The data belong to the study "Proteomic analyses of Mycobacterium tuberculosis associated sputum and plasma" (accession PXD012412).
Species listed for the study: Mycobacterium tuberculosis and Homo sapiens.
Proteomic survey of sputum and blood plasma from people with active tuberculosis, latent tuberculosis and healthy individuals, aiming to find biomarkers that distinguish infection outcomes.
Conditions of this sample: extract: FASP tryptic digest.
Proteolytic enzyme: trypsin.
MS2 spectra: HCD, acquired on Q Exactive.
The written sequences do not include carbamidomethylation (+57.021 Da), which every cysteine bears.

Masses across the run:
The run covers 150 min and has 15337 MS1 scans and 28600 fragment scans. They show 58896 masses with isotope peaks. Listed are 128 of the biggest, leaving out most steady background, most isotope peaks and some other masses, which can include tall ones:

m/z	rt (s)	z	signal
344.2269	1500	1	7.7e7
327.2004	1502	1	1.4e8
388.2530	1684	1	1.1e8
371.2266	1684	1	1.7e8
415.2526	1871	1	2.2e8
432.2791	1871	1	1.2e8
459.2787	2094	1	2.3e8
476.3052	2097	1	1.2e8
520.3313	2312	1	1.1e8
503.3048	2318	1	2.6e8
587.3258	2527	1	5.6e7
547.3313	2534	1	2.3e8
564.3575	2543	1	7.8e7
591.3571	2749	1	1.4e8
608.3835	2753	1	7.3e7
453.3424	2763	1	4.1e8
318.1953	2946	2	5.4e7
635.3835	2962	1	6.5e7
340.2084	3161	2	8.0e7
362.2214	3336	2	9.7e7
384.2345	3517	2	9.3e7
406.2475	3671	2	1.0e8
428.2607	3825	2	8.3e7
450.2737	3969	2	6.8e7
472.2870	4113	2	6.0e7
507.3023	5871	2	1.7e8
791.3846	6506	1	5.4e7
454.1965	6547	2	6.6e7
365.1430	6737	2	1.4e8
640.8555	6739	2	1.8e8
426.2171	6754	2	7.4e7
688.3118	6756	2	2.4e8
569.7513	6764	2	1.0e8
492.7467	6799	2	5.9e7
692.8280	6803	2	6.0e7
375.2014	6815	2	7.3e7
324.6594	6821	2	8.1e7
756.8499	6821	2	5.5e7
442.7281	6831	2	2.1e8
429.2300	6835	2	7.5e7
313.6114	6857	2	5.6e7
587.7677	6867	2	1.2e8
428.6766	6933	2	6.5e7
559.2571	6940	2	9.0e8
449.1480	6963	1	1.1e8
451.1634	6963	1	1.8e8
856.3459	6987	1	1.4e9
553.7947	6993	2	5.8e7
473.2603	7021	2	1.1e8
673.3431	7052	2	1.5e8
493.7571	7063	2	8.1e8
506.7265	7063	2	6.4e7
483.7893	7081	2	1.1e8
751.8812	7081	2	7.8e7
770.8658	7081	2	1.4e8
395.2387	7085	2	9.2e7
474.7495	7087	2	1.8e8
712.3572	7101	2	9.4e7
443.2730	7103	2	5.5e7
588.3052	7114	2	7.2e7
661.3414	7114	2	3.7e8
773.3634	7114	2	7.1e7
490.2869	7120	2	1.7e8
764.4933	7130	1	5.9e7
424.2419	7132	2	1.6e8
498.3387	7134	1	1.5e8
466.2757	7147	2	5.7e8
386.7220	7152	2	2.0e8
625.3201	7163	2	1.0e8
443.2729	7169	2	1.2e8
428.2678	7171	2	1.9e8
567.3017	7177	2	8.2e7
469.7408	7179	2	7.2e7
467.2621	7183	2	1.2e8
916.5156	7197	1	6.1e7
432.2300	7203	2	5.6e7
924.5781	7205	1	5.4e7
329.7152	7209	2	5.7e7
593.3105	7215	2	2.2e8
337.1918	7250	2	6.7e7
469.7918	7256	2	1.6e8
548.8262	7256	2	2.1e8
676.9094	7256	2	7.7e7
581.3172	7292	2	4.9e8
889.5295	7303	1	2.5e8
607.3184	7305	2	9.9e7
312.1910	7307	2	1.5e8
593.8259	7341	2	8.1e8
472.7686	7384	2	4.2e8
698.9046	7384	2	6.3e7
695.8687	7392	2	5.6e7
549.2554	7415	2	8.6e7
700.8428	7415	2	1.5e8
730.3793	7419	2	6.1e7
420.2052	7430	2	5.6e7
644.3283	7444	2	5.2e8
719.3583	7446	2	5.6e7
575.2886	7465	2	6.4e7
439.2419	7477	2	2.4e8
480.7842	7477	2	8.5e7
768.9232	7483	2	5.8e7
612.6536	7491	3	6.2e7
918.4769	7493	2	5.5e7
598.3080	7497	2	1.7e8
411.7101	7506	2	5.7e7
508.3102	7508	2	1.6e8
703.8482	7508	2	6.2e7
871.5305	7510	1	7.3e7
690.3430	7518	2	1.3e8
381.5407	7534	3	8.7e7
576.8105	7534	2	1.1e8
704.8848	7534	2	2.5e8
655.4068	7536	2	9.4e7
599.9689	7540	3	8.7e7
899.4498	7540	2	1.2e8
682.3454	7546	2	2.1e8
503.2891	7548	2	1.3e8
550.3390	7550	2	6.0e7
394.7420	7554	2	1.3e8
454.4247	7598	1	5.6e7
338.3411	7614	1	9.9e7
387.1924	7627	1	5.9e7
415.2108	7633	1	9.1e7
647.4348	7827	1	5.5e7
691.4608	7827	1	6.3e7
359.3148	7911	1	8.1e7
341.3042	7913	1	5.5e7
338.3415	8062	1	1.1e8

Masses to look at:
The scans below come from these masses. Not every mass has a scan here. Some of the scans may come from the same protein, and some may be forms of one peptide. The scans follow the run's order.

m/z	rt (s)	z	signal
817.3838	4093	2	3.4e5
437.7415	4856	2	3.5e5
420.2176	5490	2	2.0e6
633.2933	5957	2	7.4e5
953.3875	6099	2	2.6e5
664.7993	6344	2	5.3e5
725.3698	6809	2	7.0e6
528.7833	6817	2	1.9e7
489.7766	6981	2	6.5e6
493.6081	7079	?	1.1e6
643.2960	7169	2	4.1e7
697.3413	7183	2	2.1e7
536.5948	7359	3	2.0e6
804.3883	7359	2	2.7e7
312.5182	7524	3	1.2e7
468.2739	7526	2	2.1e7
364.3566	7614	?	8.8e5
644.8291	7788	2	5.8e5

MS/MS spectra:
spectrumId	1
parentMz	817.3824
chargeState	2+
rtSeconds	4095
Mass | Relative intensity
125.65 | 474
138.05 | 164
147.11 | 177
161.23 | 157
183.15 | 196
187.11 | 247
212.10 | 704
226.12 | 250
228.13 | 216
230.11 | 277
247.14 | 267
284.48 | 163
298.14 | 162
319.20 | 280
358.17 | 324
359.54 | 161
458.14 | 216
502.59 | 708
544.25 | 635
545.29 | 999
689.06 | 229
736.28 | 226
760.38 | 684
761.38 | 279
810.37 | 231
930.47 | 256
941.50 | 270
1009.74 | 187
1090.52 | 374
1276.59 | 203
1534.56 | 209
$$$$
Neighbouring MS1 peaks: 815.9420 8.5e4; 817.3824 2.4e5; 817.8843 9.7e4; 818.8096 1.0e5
Peak identities: 147.11 [y1+ +K], 319.20 [y3+ +AT], 545.29 [y5+ +PE], 760.38 [y7+ +SQ], 930.47 [y9+ +AV], 1090.52 [y10+ +C], 1276.59 [y11+ +W], 230.11 [b2+ +(carb)-SV], 358.17 [b3+ +Q], 544.25 [b4+ +W], 212.10 [b2-H2O+], 187.11 [int VS], 226.12 [int QP], 228.13 [int VQ], 298.14 [int PEA]
Proposed peptides:
1. (carb)-SVQWCAVSQPEATK [probable, 90%]
Protein: Lactotransferrin (LTF, P02788)

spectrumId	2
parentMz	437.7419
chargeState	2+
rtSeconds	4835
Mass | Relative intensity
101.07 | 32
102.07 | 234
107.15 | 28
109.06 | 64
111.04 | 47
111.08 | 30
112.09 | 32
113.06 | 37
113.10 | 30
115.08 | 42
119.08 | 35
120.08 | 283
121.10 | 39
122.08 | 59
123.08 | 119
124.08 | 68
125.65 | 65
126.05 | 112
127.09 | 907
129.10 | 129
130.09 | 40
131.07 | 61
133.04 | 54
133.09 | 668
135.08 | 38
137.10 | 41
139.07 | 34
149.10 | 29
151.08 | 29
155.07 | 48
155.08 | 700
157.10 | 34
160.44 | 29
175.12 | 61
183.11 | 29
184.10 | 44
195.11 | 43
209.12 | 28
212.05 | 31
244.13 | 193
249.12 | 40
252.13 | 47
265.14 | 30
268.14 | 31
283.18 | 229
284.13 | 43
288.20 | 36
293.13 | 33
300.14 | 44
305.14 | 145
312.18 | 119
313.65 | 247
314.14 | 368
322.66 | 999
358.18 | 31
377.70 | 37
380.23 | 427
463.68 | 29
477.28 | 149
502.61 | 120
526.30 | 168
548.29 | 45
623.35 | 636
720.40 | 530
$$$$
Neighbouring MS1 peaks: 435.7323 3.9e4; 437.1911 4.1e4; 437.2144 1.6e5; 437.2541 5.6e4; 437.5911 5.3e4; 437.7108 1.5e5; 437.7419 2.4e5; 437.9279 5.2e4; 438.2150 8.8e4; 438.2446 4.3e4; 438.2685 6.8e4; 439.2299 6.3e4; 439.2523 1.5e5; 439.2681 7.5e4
Peak identities: -
Proposed peptides: unknown

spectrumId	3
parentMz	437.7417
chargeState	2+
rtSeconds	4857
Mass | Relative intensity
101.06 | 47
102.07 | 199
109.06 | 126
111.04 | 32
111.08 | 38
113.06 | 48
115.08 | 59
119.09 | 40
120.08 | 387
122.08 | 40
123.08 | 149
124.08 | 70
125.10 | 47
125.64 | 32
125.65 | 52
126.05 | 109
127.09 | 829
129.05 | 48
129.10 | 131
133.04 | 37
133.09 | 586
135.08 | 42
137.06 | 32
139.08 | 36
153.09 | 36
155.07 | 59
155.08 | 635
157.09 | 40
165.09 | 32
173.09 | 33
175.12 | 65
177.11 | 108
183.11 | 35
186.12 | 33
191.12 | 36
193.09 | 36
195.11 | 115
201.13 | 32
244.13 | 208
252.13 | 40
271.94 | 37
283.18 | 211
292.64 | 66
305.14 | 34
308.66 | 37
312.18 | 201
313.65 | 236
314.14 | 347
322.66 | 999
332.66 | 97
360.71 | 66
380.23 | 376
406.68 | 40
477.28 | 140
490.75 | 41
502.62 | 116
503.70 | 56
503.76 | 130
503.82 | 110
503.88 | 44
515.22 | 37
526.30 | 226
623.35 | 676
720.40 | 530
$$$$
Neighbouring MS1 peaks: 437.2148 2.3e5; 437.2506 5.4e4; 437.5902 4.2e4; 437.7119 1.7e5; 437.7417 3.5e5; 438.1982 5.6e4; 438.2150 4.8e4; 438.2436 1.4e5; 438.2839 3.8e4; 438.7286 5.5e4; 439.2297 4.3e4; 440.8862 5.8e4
Peak identities: -
Proposed peptides: not identified

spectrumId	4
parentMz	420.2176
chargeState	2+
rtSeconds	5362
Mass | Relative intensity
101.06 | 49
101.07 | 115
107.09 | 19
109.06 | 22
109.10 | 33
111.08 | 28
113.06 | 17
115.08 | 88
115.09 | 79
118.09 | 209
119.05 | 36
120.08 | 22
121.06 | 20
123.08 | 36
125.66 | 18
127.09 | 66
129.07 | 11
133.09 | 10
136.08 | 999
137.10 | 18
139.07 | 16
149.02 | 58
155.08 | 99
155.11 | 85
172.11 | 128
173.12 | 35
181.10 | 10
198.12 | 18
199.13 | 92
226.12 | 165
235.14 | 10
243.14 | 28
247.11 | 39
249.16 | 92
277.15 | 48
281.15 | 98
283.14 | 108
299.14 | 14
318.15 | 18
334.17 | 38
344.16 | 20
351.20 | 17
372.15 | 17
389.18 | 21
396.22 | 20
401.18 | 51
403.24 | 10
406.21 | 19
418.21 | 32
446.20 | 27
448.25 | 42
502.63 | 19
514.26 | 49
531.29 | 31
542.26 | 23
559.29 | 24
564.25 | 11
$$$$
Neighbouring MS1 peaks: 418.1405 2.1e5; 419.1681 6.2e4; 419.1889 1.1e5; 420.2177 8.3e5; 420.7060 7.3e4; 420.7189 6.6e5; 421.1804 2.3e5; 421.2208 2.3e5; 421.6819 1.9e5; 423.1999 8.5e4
Peak identities: 118.09 [y1+ +V], 281.15 [y2+ +Y], 277.15 [b2+ +YL], 334.17 [b3+ +G], 559.29 [b5+ +PQ], 542.26 [b5-NH3+], 249.16 [a2+], 531.29 [a5+], 127.09 [int GP-CO], 155.08 [int GP], 198.12 [int PQ-CO], 226.12 [int PQ], 283.14 [int GPQ], 389.18 [int PQY], 396.22 [int LGPQ], 446.20 [int GPQY], 101.07 [imm. Q], 136.08 [imm. Y]
Proposed peptides:
1. YLGPQYV [favoured, 80%]
Protein: Lactotransferrin (LTF, P02788), if the peptide is right

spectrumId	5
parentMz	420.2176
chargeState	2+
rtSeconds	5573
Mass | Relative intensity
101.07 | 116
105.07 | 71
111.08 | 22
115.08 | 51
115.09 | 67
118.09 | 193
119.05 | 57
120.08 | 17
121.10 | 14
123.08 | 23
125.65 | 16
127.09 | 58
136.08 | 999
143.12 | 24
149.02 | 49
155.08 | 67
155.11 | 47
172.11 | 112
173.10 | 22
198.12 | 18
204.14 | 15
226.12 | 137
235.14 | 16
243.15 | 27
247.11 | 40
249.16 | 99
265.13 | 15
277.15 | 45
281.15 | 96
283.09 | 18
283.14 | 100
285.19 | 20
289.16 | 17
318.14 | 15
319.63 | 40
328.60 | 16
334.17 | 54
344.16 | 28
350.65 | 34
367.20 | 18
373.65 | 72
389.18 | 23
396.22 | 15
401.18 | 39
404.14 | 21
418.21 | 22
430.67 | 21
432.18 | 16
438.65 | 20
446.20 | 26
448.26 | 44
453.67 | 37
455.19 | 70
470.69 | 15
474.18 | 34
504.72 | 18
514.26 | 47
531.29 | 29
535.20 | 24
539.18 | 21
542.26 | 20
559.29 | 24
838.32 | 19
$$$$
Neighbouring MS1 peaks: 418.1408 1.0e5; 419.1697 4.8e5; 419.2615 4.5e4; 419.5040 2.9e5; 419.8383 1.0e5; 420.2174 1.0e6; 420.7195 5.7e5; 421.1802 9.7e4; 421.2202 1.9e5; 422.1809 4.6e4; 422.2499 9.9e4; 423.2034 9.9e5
Peak identities: 118.09 [y1+ +V], 281.15 [y2+ +Y], 277.15 [b2+ +YL], 334.17 [b3+ +G], 559.29 [b5+ +PQ], 542.26 [b5-NH3+], 249.16 [a2+], 531.29 [a5+], 127.09 [int GP-CO], 155.08 [int GP], 198.12 [int PQ-CO], 226.12 [int PQ], 283.14 [int GPQ], 389.18 [int PQY], 396.22 [int LGPQ], 446.20 [int GPQY], 101.07 [imm. Q], 136.08 [imm. Y]
Proposed peptides:
1. YLGPQYV [favoured, 75%]
Protein: Lactotransferrin (LTF, P02788), if the peptide is right

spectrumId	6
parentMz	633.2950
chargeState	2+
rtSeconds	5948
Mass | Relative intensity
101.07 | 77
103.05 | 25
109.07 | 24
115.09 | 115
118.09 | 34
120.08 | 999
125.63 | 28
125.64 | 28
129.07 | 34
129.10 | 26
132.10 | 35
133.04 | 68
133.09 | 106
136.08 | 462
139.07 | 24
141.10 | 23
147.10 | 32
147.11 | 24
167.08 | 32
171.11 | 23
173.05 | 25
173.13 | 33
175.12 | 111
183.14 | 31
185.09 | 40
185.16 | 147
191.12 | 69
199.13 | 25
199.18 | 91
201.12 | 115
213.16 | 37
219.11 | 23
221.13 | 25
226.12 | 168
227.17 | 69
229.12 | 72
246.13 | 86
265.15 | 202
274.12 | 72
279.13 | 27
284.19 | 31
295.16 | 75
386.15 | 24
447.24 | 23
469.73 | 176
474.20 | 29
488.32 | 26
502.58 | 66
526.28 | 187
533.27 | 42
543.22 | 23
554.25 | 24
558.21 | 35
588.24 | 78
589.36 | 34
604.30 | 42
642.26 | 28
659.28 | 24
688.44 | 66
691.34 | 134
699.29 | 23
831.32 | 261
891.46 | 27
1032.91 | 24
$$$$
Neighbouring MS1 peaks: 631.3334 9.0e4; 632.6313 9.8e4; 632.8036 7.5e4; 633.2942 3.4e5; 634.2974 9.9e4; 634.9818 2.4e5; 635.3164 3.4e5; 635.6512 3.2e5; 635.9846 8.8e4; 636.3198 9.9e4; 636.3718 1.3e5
Peak identities: 118.09 [y1+ +V], 265.15 [y2+ +F], 274.12 [b2+ +CL], 474.20 [b4+ +AE], 588.24 [b5+ +N], 659.28 [b6+ +A], 831.32 [b8+ +GD], 642.26 [b6-NH3+], 699.29 [b7-NH3+], 133.04 [a1+], 246.13 [a2+], 120.08 [imm. F]
Proposed peptides:
1. CLAENAGDVAFV [secure, 99%]
Protein: Lactotransferrin (LTF, P02788)

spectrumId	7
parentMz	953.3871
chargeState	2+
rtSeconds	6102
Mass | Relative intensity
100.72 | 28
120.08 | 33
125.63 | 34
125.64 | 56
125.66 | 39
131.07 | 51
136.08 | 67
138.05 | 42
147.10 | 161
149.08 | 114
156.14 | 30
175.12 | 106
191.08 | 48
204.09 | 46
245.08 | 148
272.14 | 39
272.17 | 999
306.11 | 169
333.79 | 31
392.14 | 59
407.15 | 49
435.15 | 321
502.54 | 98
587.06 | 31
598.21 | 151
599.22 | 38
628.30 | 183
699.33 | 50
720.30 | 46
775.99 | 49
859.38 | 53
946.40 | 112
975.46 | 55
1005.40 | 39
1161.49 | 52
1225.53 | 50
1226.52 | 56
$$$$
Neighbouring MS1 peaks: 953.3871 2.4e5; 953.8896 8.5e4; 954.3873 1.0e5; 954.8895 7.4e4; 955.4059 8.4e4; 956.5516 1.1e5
Peak identities: 175.12 [y1+ +R], 272.17 [y2+ +P], 628.30 [y6+], 699.33 [y7+ +A], 859.38 [y8+ +C], 946.40 [y9+ +S], 1161.49 [y11+ +SQ], 191.08 [b1+ +(carb)-F], 306.11 [b2+ +D], 435.15 [b3+ +E], 598.21 [b4+ +Y], 407.15 [a3+], 245.08 [int DE], 120.08 [imm. F], 136.08 [imm. Y]
Proposed peptides:
1. (carb)-FDEYFSQSCAPGSDPR [probable, 90%]
Protein: Lactotransferrin (LTF, P02788)

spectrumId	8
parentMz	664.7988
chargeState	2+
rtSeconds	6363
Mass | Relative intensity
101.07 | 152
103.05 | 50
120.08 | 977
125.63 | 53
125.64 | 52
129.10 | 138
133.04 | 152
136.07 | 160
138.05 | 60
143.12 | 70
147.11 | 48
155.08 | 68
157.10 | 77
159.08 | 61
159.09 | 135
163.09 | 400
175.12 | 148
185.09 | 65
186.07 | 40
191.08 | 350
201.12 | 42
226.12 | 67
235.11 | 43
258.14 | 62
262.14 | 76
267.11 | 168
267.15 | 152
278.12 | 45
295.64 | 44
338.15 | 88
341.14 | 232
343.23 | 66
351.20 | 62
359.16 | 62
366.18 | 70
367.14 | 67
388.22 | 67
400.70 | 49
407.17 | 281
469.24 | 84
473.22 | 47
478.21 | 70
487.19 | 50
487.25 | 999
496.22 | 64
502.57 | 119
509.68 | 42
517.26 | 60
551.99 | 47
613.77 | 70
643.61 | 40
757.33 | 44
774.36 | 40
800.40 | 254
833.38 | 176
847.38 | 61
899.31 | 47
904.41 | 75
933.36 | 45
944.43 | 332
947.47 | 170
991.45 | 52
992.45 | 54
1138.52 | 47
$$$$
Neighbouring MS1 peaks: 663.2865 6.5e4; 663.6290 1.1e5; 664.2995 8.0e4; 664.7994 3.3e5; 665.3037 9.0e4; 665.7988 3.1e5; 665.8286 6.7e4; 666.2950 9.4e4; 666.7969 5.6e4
Peak identities: 147.11 [y1+ +K], 262.14 [y2+ +D], 487.25 [y5+ +PGA], 833.38 [y8+ +SCV], 904.41 [y9+ +A], 991.45 [y10+ +S], 1138.52 [y11+ +F], 191.08 [b1+ +(carb)-F], 338.15 [b2+ +F], 496.22 [b4+ +SA], 129.10 [y1-H2O+], 469.24 [y5-H2O+], 407.17 [b3-H2O+], 478.21 [b4-H2O+], 163.09 [a1+], 155.08 [int PG], 159.08 [int SA], 226.12 [int PGA], 235.11 [int FS], 341.14 [int PGAD], 120.08 [imm. F], 133.04 [imm. C(cam)], 992.45 [y10+ iso1]
Proposed peptides:
1. (carb)-FFSASCVPGADK [probable, 90%]
Protein: Lactotransferrin (LTF, P02788)

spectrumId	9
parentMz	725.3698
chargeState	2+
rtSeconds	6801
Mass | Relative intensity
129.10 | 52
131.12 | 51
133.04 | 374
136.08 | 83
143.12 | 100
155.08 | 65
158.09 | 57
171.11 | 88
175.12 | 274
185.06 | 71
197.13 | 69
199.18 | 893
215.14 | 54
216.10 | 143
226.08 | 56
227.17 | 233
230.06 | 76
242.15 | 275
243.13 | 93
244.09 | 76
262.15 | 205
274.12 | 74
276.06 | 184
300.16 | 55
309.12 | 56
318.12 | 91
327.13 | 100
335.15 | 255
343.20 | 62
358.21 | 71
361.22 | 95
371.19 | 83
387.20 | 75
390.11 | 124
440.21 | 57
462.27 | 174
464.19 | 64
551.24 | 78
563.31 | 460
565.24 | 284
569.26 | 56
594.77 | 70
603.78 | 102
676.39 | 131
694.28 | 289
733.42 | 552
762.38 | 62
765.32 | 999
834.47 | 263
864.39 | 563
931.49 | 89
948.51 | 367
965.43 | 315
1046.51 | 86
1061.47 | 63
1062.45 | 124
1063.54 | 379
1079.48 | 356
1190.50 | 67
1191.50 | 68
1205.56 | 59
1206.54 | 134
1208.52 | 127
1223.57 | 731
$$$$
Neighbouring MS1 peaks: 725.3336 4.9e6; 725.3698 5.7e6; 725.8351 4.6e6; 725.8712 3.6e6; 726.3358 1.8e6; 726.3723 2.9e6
Peak identities: 175.12 [y1+ +R], 262.15 [y2+ +S], 361.22 [y3+ +V], 462.27 [y4+ +T], 563.31 [y5+ +T], 676.39 [y6+ +I], 733.42 [y7+ +G], 834.47 [y8+ +T], 948.51 [y9+ +N], 1063.54 [y10+ +D], 1223.57 [y11+ +C], 227.17 [b2+ +II], 387.20 [b3+ +C], 158.09 [y1-NH3+], 358.21 [y7-H2O++], 931.49 [y9-NH3+], 1046.51 [y10-NH3+], 1205.56 [y11-H2O+], 1206.54 [y11-NH3+], 603.78 [y11-NH3++], 199.18 [a2+], 143.12 [int GI-CO], 171.11 [int GI], 197.13 [int IT-H2O], 215.14 [int IT], 216.10 [int NT], 274.12 [int IC], 276.06 [int CD], 390.11 [int CDN], 133.04 [imm. C(cam)]
Proposed peptides:
1. IICDNTGITTVSR [secure, 99%]
Protein: Eosinophil peroxidase (EPX, P11678)
Apparently also in the isolation window: AGLENTVAETECR, 2+, precursor 725.33. Ions: 242.15 [b3+], 335.15 [y2+], 371.19 [b4+], 464.19 [y3+], 565.24 [y4+], 694.28 [y5+], 765.32 [y6+], 864.39 [y7+], 965.43 [y8+], 1079.48 [y9+], 1208.52 [y10+]

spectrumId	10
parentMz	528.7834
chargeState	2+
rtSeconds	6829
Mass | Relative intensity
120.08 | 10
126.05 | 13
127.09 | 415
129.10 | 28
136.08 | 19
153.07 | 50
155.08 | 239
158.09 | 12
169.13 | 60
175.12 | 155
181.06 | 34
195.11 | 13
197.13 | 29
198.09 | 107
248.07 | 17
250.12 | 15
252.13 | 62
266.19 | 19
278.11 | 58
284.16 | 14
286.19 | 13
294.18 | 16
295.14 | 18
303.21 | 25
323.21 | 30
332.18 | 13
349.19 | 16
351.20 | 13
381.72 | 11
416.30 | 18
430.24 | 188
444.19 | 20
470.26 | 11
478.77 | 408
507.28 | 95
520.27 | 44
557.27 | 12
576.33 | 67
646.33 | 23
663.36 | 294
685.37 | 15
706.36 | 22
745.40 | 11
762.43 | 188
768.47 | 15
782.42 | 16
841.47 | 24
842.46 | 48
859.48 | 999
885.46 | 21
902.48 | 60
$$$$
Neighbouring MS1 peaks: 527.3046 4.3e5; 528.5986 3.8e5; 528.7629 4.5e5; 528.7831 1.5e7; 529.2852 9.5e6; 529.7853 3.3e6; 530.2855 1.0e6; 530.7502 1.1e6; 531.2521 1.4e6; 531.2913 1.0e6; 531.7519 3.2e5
Peak identities: 175.12 [y1+ +R], 303.21 [y2+ +K], 416.30 [y3+ +I], 576.33 [y4+ +C], 663.36 [y5+ +S], 332.18 [y5++], 762.43 [y6+ +V], 381.72 [y6++], 859.48 [y7+ +P], 430.24 [y7++], 478.77 [y8++ +P], 198.09 [b2+ +(carb)-GP], 295.14 [b3+ +P], 158.09 [y1-NH3+], 286.19 [y2-NH3+], 646.33 [y5-NH3+], 745.40 [y6-NH3+], 841.47 [y7-H2O+], 842.46 [y7-NH3+], 470.26 [y8-NH3++], 520.27 [precursor-NH3++], 169.13 [int PV-CO], 195.11 [int PP], 197.13 [int PV], 248.07 [int SC], 284.16 [int PVS], 294.18 [int PPV], 444.19 [int PVSC], 557.27 [int PVSCI], 685.37 [int PVSCIK]
Proposed peptides:
1. (carb)-GPPVSCIKR [favoured, 80%]
Protein: Lactotransferrin (LTF, P02788), if the peptide is right

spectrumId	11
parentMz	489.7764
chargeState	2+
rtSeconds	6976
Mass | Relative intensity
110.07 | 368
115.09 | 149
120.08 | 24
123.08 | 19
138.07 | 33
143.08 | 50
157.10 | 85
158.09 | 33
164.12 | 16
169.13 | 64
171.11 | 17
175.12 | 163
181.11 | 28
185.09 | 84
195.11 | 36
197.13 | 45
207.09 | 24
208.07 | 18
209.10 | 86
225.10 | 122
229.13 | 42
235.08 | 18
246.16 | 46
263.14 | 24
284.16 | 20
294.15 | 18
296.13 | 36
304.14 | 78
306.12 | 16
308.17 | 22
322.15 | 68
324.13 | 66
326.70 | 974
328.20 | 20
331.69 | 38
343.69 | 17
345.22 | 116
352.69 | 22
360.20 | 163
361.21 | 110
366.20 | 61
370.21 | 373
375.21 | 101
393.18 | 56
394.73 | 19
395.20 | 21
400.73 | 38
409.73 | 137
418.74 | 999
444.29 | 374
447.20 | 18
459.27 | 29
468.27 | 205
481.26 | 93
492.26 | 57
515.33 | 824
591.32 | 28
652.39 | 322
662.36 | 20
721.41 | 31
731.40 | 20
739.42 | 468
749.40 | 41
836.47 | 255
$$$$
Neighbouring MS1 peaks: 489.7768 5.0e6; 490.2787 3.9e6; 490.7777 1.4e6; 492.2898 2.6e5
Peak identities: 175.12 [y1+ +R], 246.16 [y2+ +A], 345.22 [y3+ +V], 444.29 [y4+ +V], 515.33 [y5+ +A], 652.39 [y6+ +H], 326.70 [y6++], 739.42 [y7+ +S], 370.21 [y7++], 836.47 [y8+ +P], 418.74 [y8++], 143.08 [b1+ +(carb)-V], 158.09 [y1-NH3+], 229.13 [y2-NH3+], 328.20 [y3-NH3+], 721.41 [y7-H2O+], 361.21 [y7-H2O++], 409.73 [y8-H2O++], 115.09 [a1+], 481.26 [precursor-NH3++], 157.10 [int PS-CO], 171.11 [int AV], 181.11 [int HA-CO], 185.09 [int PS], 207.09 [int SH-H2O], 209.10 [int HA], 225.10 [int SH], 296.13 [int SHA], 304.14 [int PSH-H2O], 308.17 [int HAV], 322.15 [int PSH], 395.20 [int SHAV], 492.26 [int PSHAV], 591.32 [int PSHAVV], 110.07 [imm. H]
Proposed peptides:
1. (carb)-VPSHAVVAR [probable, 90%]
Protein: Lactotransferrin (LTF, P02788)

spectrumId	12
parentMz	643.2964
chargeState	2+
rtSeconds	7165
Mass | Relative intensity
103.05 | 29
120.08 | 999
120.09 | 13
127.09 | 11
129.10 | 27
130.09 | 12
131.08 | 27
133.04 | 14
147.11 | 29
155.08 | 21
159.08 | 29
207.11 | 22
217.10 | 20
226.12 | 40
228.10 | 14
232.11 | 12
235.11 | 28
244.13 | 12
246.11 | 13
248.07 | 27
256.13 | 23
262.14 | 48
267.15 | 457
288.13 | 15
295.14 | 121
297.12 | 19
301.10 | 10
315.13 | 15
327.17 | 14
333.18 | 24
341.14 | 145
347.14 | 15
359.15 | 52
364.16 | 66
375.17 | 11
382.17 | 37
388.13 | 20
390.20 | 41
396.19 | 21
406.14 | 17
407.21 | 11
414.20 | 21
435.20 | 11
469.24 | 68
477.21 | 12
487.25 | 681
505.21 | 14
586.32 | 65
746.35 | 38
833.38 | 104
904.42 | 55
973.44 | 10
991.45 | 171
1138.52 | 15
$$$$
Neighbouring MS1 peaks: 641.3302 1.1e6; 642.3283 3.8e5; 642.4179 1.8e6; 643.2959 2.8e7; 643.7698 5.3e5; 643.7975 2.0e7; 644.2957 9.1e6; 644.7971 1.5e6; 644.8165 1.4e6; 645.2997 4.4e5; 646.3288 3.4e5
Compared with scan 8, this peptide measures about 43.00 Da lighter. Recurring here: that scan's y1+, y2+, y5+, y8+, y9+, y10+ and y11+. Shifted by that mass: scan 8's b2+ to 295.14.
Peak identities: 147.11 [y1+ +K], 262.14 [y2+ +D], 333.18 [y3+ +A], 390.20 [y4+ +G], 487.25 [y5+ +P], 586.32 [y6+ +V], 746.35 [y7+ +C], 833.38 [y8+ +S], 904.42 [y9+ +A], 991.45 [y10+ +S], 1138.52 [y11+ +F], 295.14 [b2+ +FF], 382.17 [b3+ +S], 129.10 [y1-H2O+], 130.09 [y1-NH3+], 244.13 [y2-H2O+], 469.24 [y5-H2O+], 973.44 [y10-H2O+], 364.16 [b3-H2O+], 435.20 [b4-H2O+], 267.15 [a2+], 127.09 [int PG-CO], 131.08 [int SA-CO], 155.08 [int PG], 159.08 [int SA], 207.11 [int FS-CO], 217.10 [int FS-H2O], 226.12 [int PGA], 228.10 [int SAS-H2O], 235.11 [int FS], 246.11 [int SAS], 248.07 [int SC], 341.14 [int PGAD], 347.14 [int SCV], 406.14 [int SASC], 120.08 [imm. F], 133.04 [imm. C(cam)]
Proposed peptides:
1. FFSASCVPGADK [secure, 99%]
Protein: Lactotransferrin (LTF, P02788)

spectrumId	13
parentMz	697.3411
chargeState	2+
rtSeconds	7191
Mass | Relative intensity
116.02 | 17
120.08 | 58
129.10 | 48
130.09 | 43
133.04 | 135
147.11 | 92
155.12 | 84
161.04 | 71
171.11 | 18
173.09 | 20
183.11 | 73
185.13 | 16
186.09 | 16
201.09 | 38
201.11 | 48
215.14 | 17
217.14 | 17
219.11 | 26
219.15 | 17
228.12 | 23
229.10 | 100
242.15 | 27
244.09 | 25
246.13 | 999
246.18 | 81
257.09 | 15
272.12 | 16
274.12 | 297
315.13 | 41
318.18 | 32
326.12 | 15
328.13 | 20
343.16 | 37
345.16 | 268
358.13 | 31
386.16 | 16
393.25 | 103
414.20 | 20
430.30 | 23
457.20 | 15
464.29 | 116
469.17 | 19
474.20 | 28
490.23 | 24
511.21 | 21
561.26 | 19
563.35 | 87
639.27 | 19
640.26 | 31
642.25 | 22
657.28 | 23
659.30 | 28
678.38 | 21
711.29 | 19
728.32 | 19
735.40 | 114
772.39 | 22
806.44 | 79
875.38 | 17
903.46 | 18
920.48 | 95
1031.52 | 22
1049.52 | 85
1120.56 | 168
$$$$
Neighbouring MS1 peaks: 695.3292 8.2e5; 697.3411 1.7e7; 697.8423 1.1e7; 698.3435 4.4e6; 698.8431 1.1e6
Against scan 6, the neutral mass is about 128.09 Da heavier. The peaks in common include that scan's b2+ and b4+. Moved by the same mass: scan 6's y1+ to 246.18 (y2+ here), y2+ to 393.25 (y3+ here).
Peak identities: 147.11 [y1+ +K], 246.18 [y2+ +V], 393.25 [y3+ +F], 464.29 [y4+ +A], 563.35 [y5+ +V], 678.38 [y6+ +D], 735.40 [y7+ +G], 806.44 [y8+ +A], 920.48 [y9+ +N], 1049.52 [y10+ +E], 1120.56 [y11+ +A], 274.12 [b2+ +CL], 345.16 [b3+ +A], 474.20 [b4+ +E], 129.10 [y1-H2O+], 130.09 [y1-NH3+], 903.46 [y9-NH3+], 1031.52 [y10-H2O+], 642.25 [b6-NH3+], 133.04 [a1+], 246.13 [a2+], 171.11 [int VA], 173.09 [int AE-CO], 185.13 [int LA], 186.09 [int NA], 201.09 [int AE], 219.11 [int AF], 244.09 [int EN], 315.13 [int AEN], 318.18 [int VAF], 343.16 [int AGDV], 358.13 [int NAGD], 386.16 [int AENA], 120.08 [imm. F]
Proposed peptides:
1. CLAENAGDVAFVK [secure, 99%]
Protein: Lactotransferrin (LTF, P02788)

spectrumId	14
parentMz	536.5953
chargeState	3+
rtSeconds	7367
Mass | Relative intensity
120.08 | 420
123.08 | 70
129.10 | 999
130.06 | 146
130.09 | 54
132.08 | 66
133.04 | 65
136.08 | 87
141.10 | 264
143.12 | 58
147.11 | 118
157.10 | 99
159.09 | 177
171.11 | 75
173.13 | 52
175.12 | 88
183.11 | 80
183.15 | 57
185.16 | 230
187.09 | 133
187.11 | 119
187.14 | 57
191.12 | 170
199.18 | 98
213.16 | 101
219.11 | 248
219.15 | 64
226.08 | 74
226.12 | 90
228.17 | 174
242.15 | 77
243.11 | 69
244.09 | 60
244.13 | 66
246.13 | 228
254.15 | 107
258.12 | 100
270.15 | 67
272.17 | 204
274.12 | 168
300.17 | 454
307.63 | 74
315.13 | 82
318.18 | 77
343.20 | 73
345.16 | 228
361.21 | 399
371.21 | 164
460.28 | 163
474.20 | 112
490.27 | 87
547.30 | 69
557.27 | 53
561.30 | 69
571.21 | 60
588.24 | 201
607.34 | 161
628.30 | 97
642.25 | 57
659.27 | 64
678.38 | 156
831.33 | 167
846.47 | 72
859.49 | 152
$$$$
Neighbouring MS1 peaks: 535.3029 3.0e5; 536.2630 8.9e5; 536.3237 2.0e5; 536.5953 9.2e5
Compared with scan 13, this peptide measures about 214.10 Da heavier. Shared peaks include that scan's b2+, b3+ and b4+. Moved by the same mass: scan 13's y1+ to 361.21 (y3+ here), y2+ to 460.28 (y4+ here), y3+ to 607.34 (y5+ here), y4+ to 678.38 (y6+ here).
Peak identities: 361.21 [y3+ +KDV], 460.28 [y4+ +V], 607.34 [y5+ +F], 678.38 [y6+ +A], 274.12 [b2+ +CL], 345.16 [b3+ +A], 474.20 [b4+ +E], 588.24 [b5+ +N], 659.27 [b6+ +A], 831.33 [b8+ +GD], 343.20 [y3-H2O+], 571.21 [b5-NH3+], 642.25 [b6-NH3+], 133.04 [a1+], 246.13 [a2+], 243.11 [int NAG], 244.09 [int AGD], 315.13 [int AEN], 318.18 [int VAF], 120.08 [imm. F]
Proposed peptides:
1. CLAENAGDVAFVKDV [secure, 99%]
Protein: Lactotransferrin (LTF, P02788)

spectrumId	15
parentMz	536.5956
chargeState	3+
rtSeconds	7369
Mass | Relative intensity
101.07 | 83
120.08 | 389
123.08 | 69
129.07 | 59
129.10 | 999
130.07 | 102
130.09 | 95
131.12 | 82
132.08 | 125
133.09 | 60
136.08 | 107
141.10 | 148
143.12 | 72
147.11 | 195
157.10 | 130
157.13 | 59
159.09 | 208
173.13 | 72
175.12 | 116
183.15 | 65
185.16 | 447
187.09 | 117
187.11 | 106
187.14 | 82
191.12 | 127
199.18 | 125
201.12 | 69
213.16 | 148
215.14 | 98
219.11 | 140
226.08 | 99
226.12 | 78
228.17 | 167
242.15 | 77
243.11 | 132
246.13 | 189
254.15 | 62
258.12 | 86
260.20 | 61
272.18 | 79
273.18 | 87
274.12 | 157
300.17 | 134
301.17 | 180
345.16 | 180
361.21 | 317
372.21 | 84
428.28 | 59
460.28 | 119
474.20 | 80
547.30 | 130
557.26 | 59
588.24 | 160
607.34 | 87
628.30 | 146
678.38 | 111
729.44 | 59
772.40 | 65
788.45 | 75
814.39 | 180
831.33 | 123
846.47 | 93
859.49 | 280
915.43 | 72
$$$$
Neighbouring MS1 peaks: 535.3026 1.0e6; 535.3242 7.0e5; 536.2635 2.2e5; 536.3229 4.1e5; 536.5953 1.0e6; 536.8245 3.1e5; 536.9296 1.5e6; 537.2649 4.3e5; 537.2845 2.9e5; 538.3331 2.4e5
The same precursor as scan 14 and at about the same time. The peaks in common include scan 14's b3+, b4+, b5+, b8+, y3+, y4+, y5+ and y6+.
Peak identities: 361.21 [y3+ +KDV], 460.28 [y4+ +V], 607.34 [y5+ +F], 678.38 [y6+ +A], 274.12 [b2+ +CL], 345.16 [b3+ +A], 474.20 [b4+ +E], 588.24 [b5+ +N], 831.33 [b8+ +AGD], 246.13 [a2+], 243.11 [int NAG], 120.08 [imm. F]
Proposed peptides:
1. CLAENAGDVAFVKDV [secure, 99%]
Protein: Lactotransferrin (LTF, P02788)

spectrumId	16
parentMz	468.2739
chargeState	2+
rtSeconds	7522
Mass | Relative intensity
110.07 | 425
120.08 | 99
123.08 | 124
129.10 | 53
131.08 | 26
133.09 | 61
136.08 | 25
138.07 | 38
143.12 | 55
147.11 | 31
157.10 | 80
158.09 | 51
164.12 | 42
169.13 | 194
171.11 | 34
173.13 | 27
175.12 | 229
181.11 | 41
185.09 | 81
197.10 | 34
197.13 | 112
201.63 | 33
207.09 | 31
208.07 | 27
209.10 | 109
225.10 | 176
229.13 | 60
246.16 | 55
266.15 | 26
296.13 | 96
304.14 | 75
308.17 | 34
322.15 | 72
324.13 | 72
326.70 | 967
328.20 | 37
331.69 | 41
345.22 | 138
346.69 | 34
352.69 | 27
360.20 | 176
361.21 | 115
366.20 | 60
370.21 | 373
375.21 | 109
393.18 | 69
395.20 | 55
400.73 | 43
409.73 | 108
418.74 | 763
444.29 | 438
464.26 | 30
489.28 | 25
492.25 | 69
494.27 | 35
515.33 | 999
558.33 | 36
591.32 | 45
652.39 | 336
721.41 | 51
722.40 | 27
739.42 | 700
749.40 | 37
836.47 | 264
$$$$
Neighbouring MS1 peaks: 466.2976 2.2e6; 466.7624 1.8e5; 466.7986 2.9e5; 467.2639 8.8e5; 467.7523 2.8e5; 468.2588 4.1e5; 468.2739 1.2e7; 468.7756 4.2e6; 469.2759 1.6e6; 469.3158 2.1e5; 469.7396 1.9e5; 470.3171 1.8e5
Against scan 11, this peptide measures about 43.00 Da lighter. The peaks in common include that scan's y4+, y5+, y6+, y6++, y7+, y7++, y8+ and y8++.
Peak identities: 175.12 [y1+ +R], 246.16 [y2+ +A], 345.22 [y3+ +V], 444.29 [y4+ +V], 515.33 [y5+ +A], 652.39 [y6+ +H], 326.70 [y6++], 739.42 [y7+ +S], 370.21 [y7++], 836.47 [y8+ +P], 418.74 [y8++], 197.13 [b2+ +VP], 492.25 [b5+ +SHA], 591.32 [b6+ +V], 158.09 [y1-NH3+], 229.13 [y2-NH3+], 328.20 [y3-NH3+], 721.41 [y7-H2O+], 722.40 [y7-NH3+], 361.21 [y7-H2O++], 409.73 [y8-H2O++], 266.15 [b3-H2O+], 169.13 [a2+], 464.26 [a5+], 143.12 [int AV-CO], 157.10 [int PS-CO], 171.11 [int AV], 181.11 [int HA-CO], 185.09 [int PS], 197.10 [int SH-CO], 207.09 [int SH-H2O], 209.10 [int HA], 225.10 [int SH], 296.13 [int SHA], 304.14 [int PSH-H2O], 308.17 [int HAV], 322.15 [int PSH], 395.20 [int SHAV], 110.07 [imm. H]
Proposed peptides:
1. VPSHAVVAR [secure, 99%]
Protein: Lactotransferrin (LTF, P02788)

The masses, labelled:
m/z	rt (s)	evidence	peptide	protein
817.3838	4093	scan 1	(carb)-SVQWCAVSQPEATK	LTF
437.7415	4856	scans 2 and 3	no label	-
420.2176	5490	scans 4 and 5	YLGPQYV (uncertain)	LTF, if the peptide is right
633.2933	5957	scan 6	CLAENAGDVAFV	LTF
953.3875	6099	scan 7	(carb)-FDEYFSQSCAPGSDPR	LTF
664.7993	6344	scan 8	(carb)-FFSASCVPGADK	LTF
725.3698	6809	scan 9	IICDNTGITTVSR	EPX
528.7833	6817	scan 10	(carb)-GPPVSCIKR (uncertain)	LTF, if the peptide is right
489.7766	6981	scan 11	(carb)-VPSHAVVAR	LTF
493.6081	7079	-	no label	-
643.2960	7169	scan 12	FFSASCVPGADK	LTF
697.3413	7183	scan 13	CLAENAGDVAFVK	LTF
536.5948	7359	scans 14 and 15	CLAENAGDVAFVKDV	LTF
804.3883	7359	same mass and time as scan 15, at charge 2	CLAENAGDVAFVKDV	LTF
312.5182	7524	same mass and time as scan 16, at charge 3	VPSHAVVAR	LTF
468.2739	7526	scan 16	VPSHAVVAR	LTF
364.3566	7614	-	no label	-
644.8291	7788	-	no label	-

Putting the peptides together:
- Scans 1, 6, 7, 8, 11, 12, 13, 14, 15 and 16: 7 peptides of Lactotransferrin (LTF, P02788). These scans cover residues 24-37, 171-182, 269-277, 504-519 and 553-567 of its 710 residues. Scans 4, 5 and 10 may belong here too.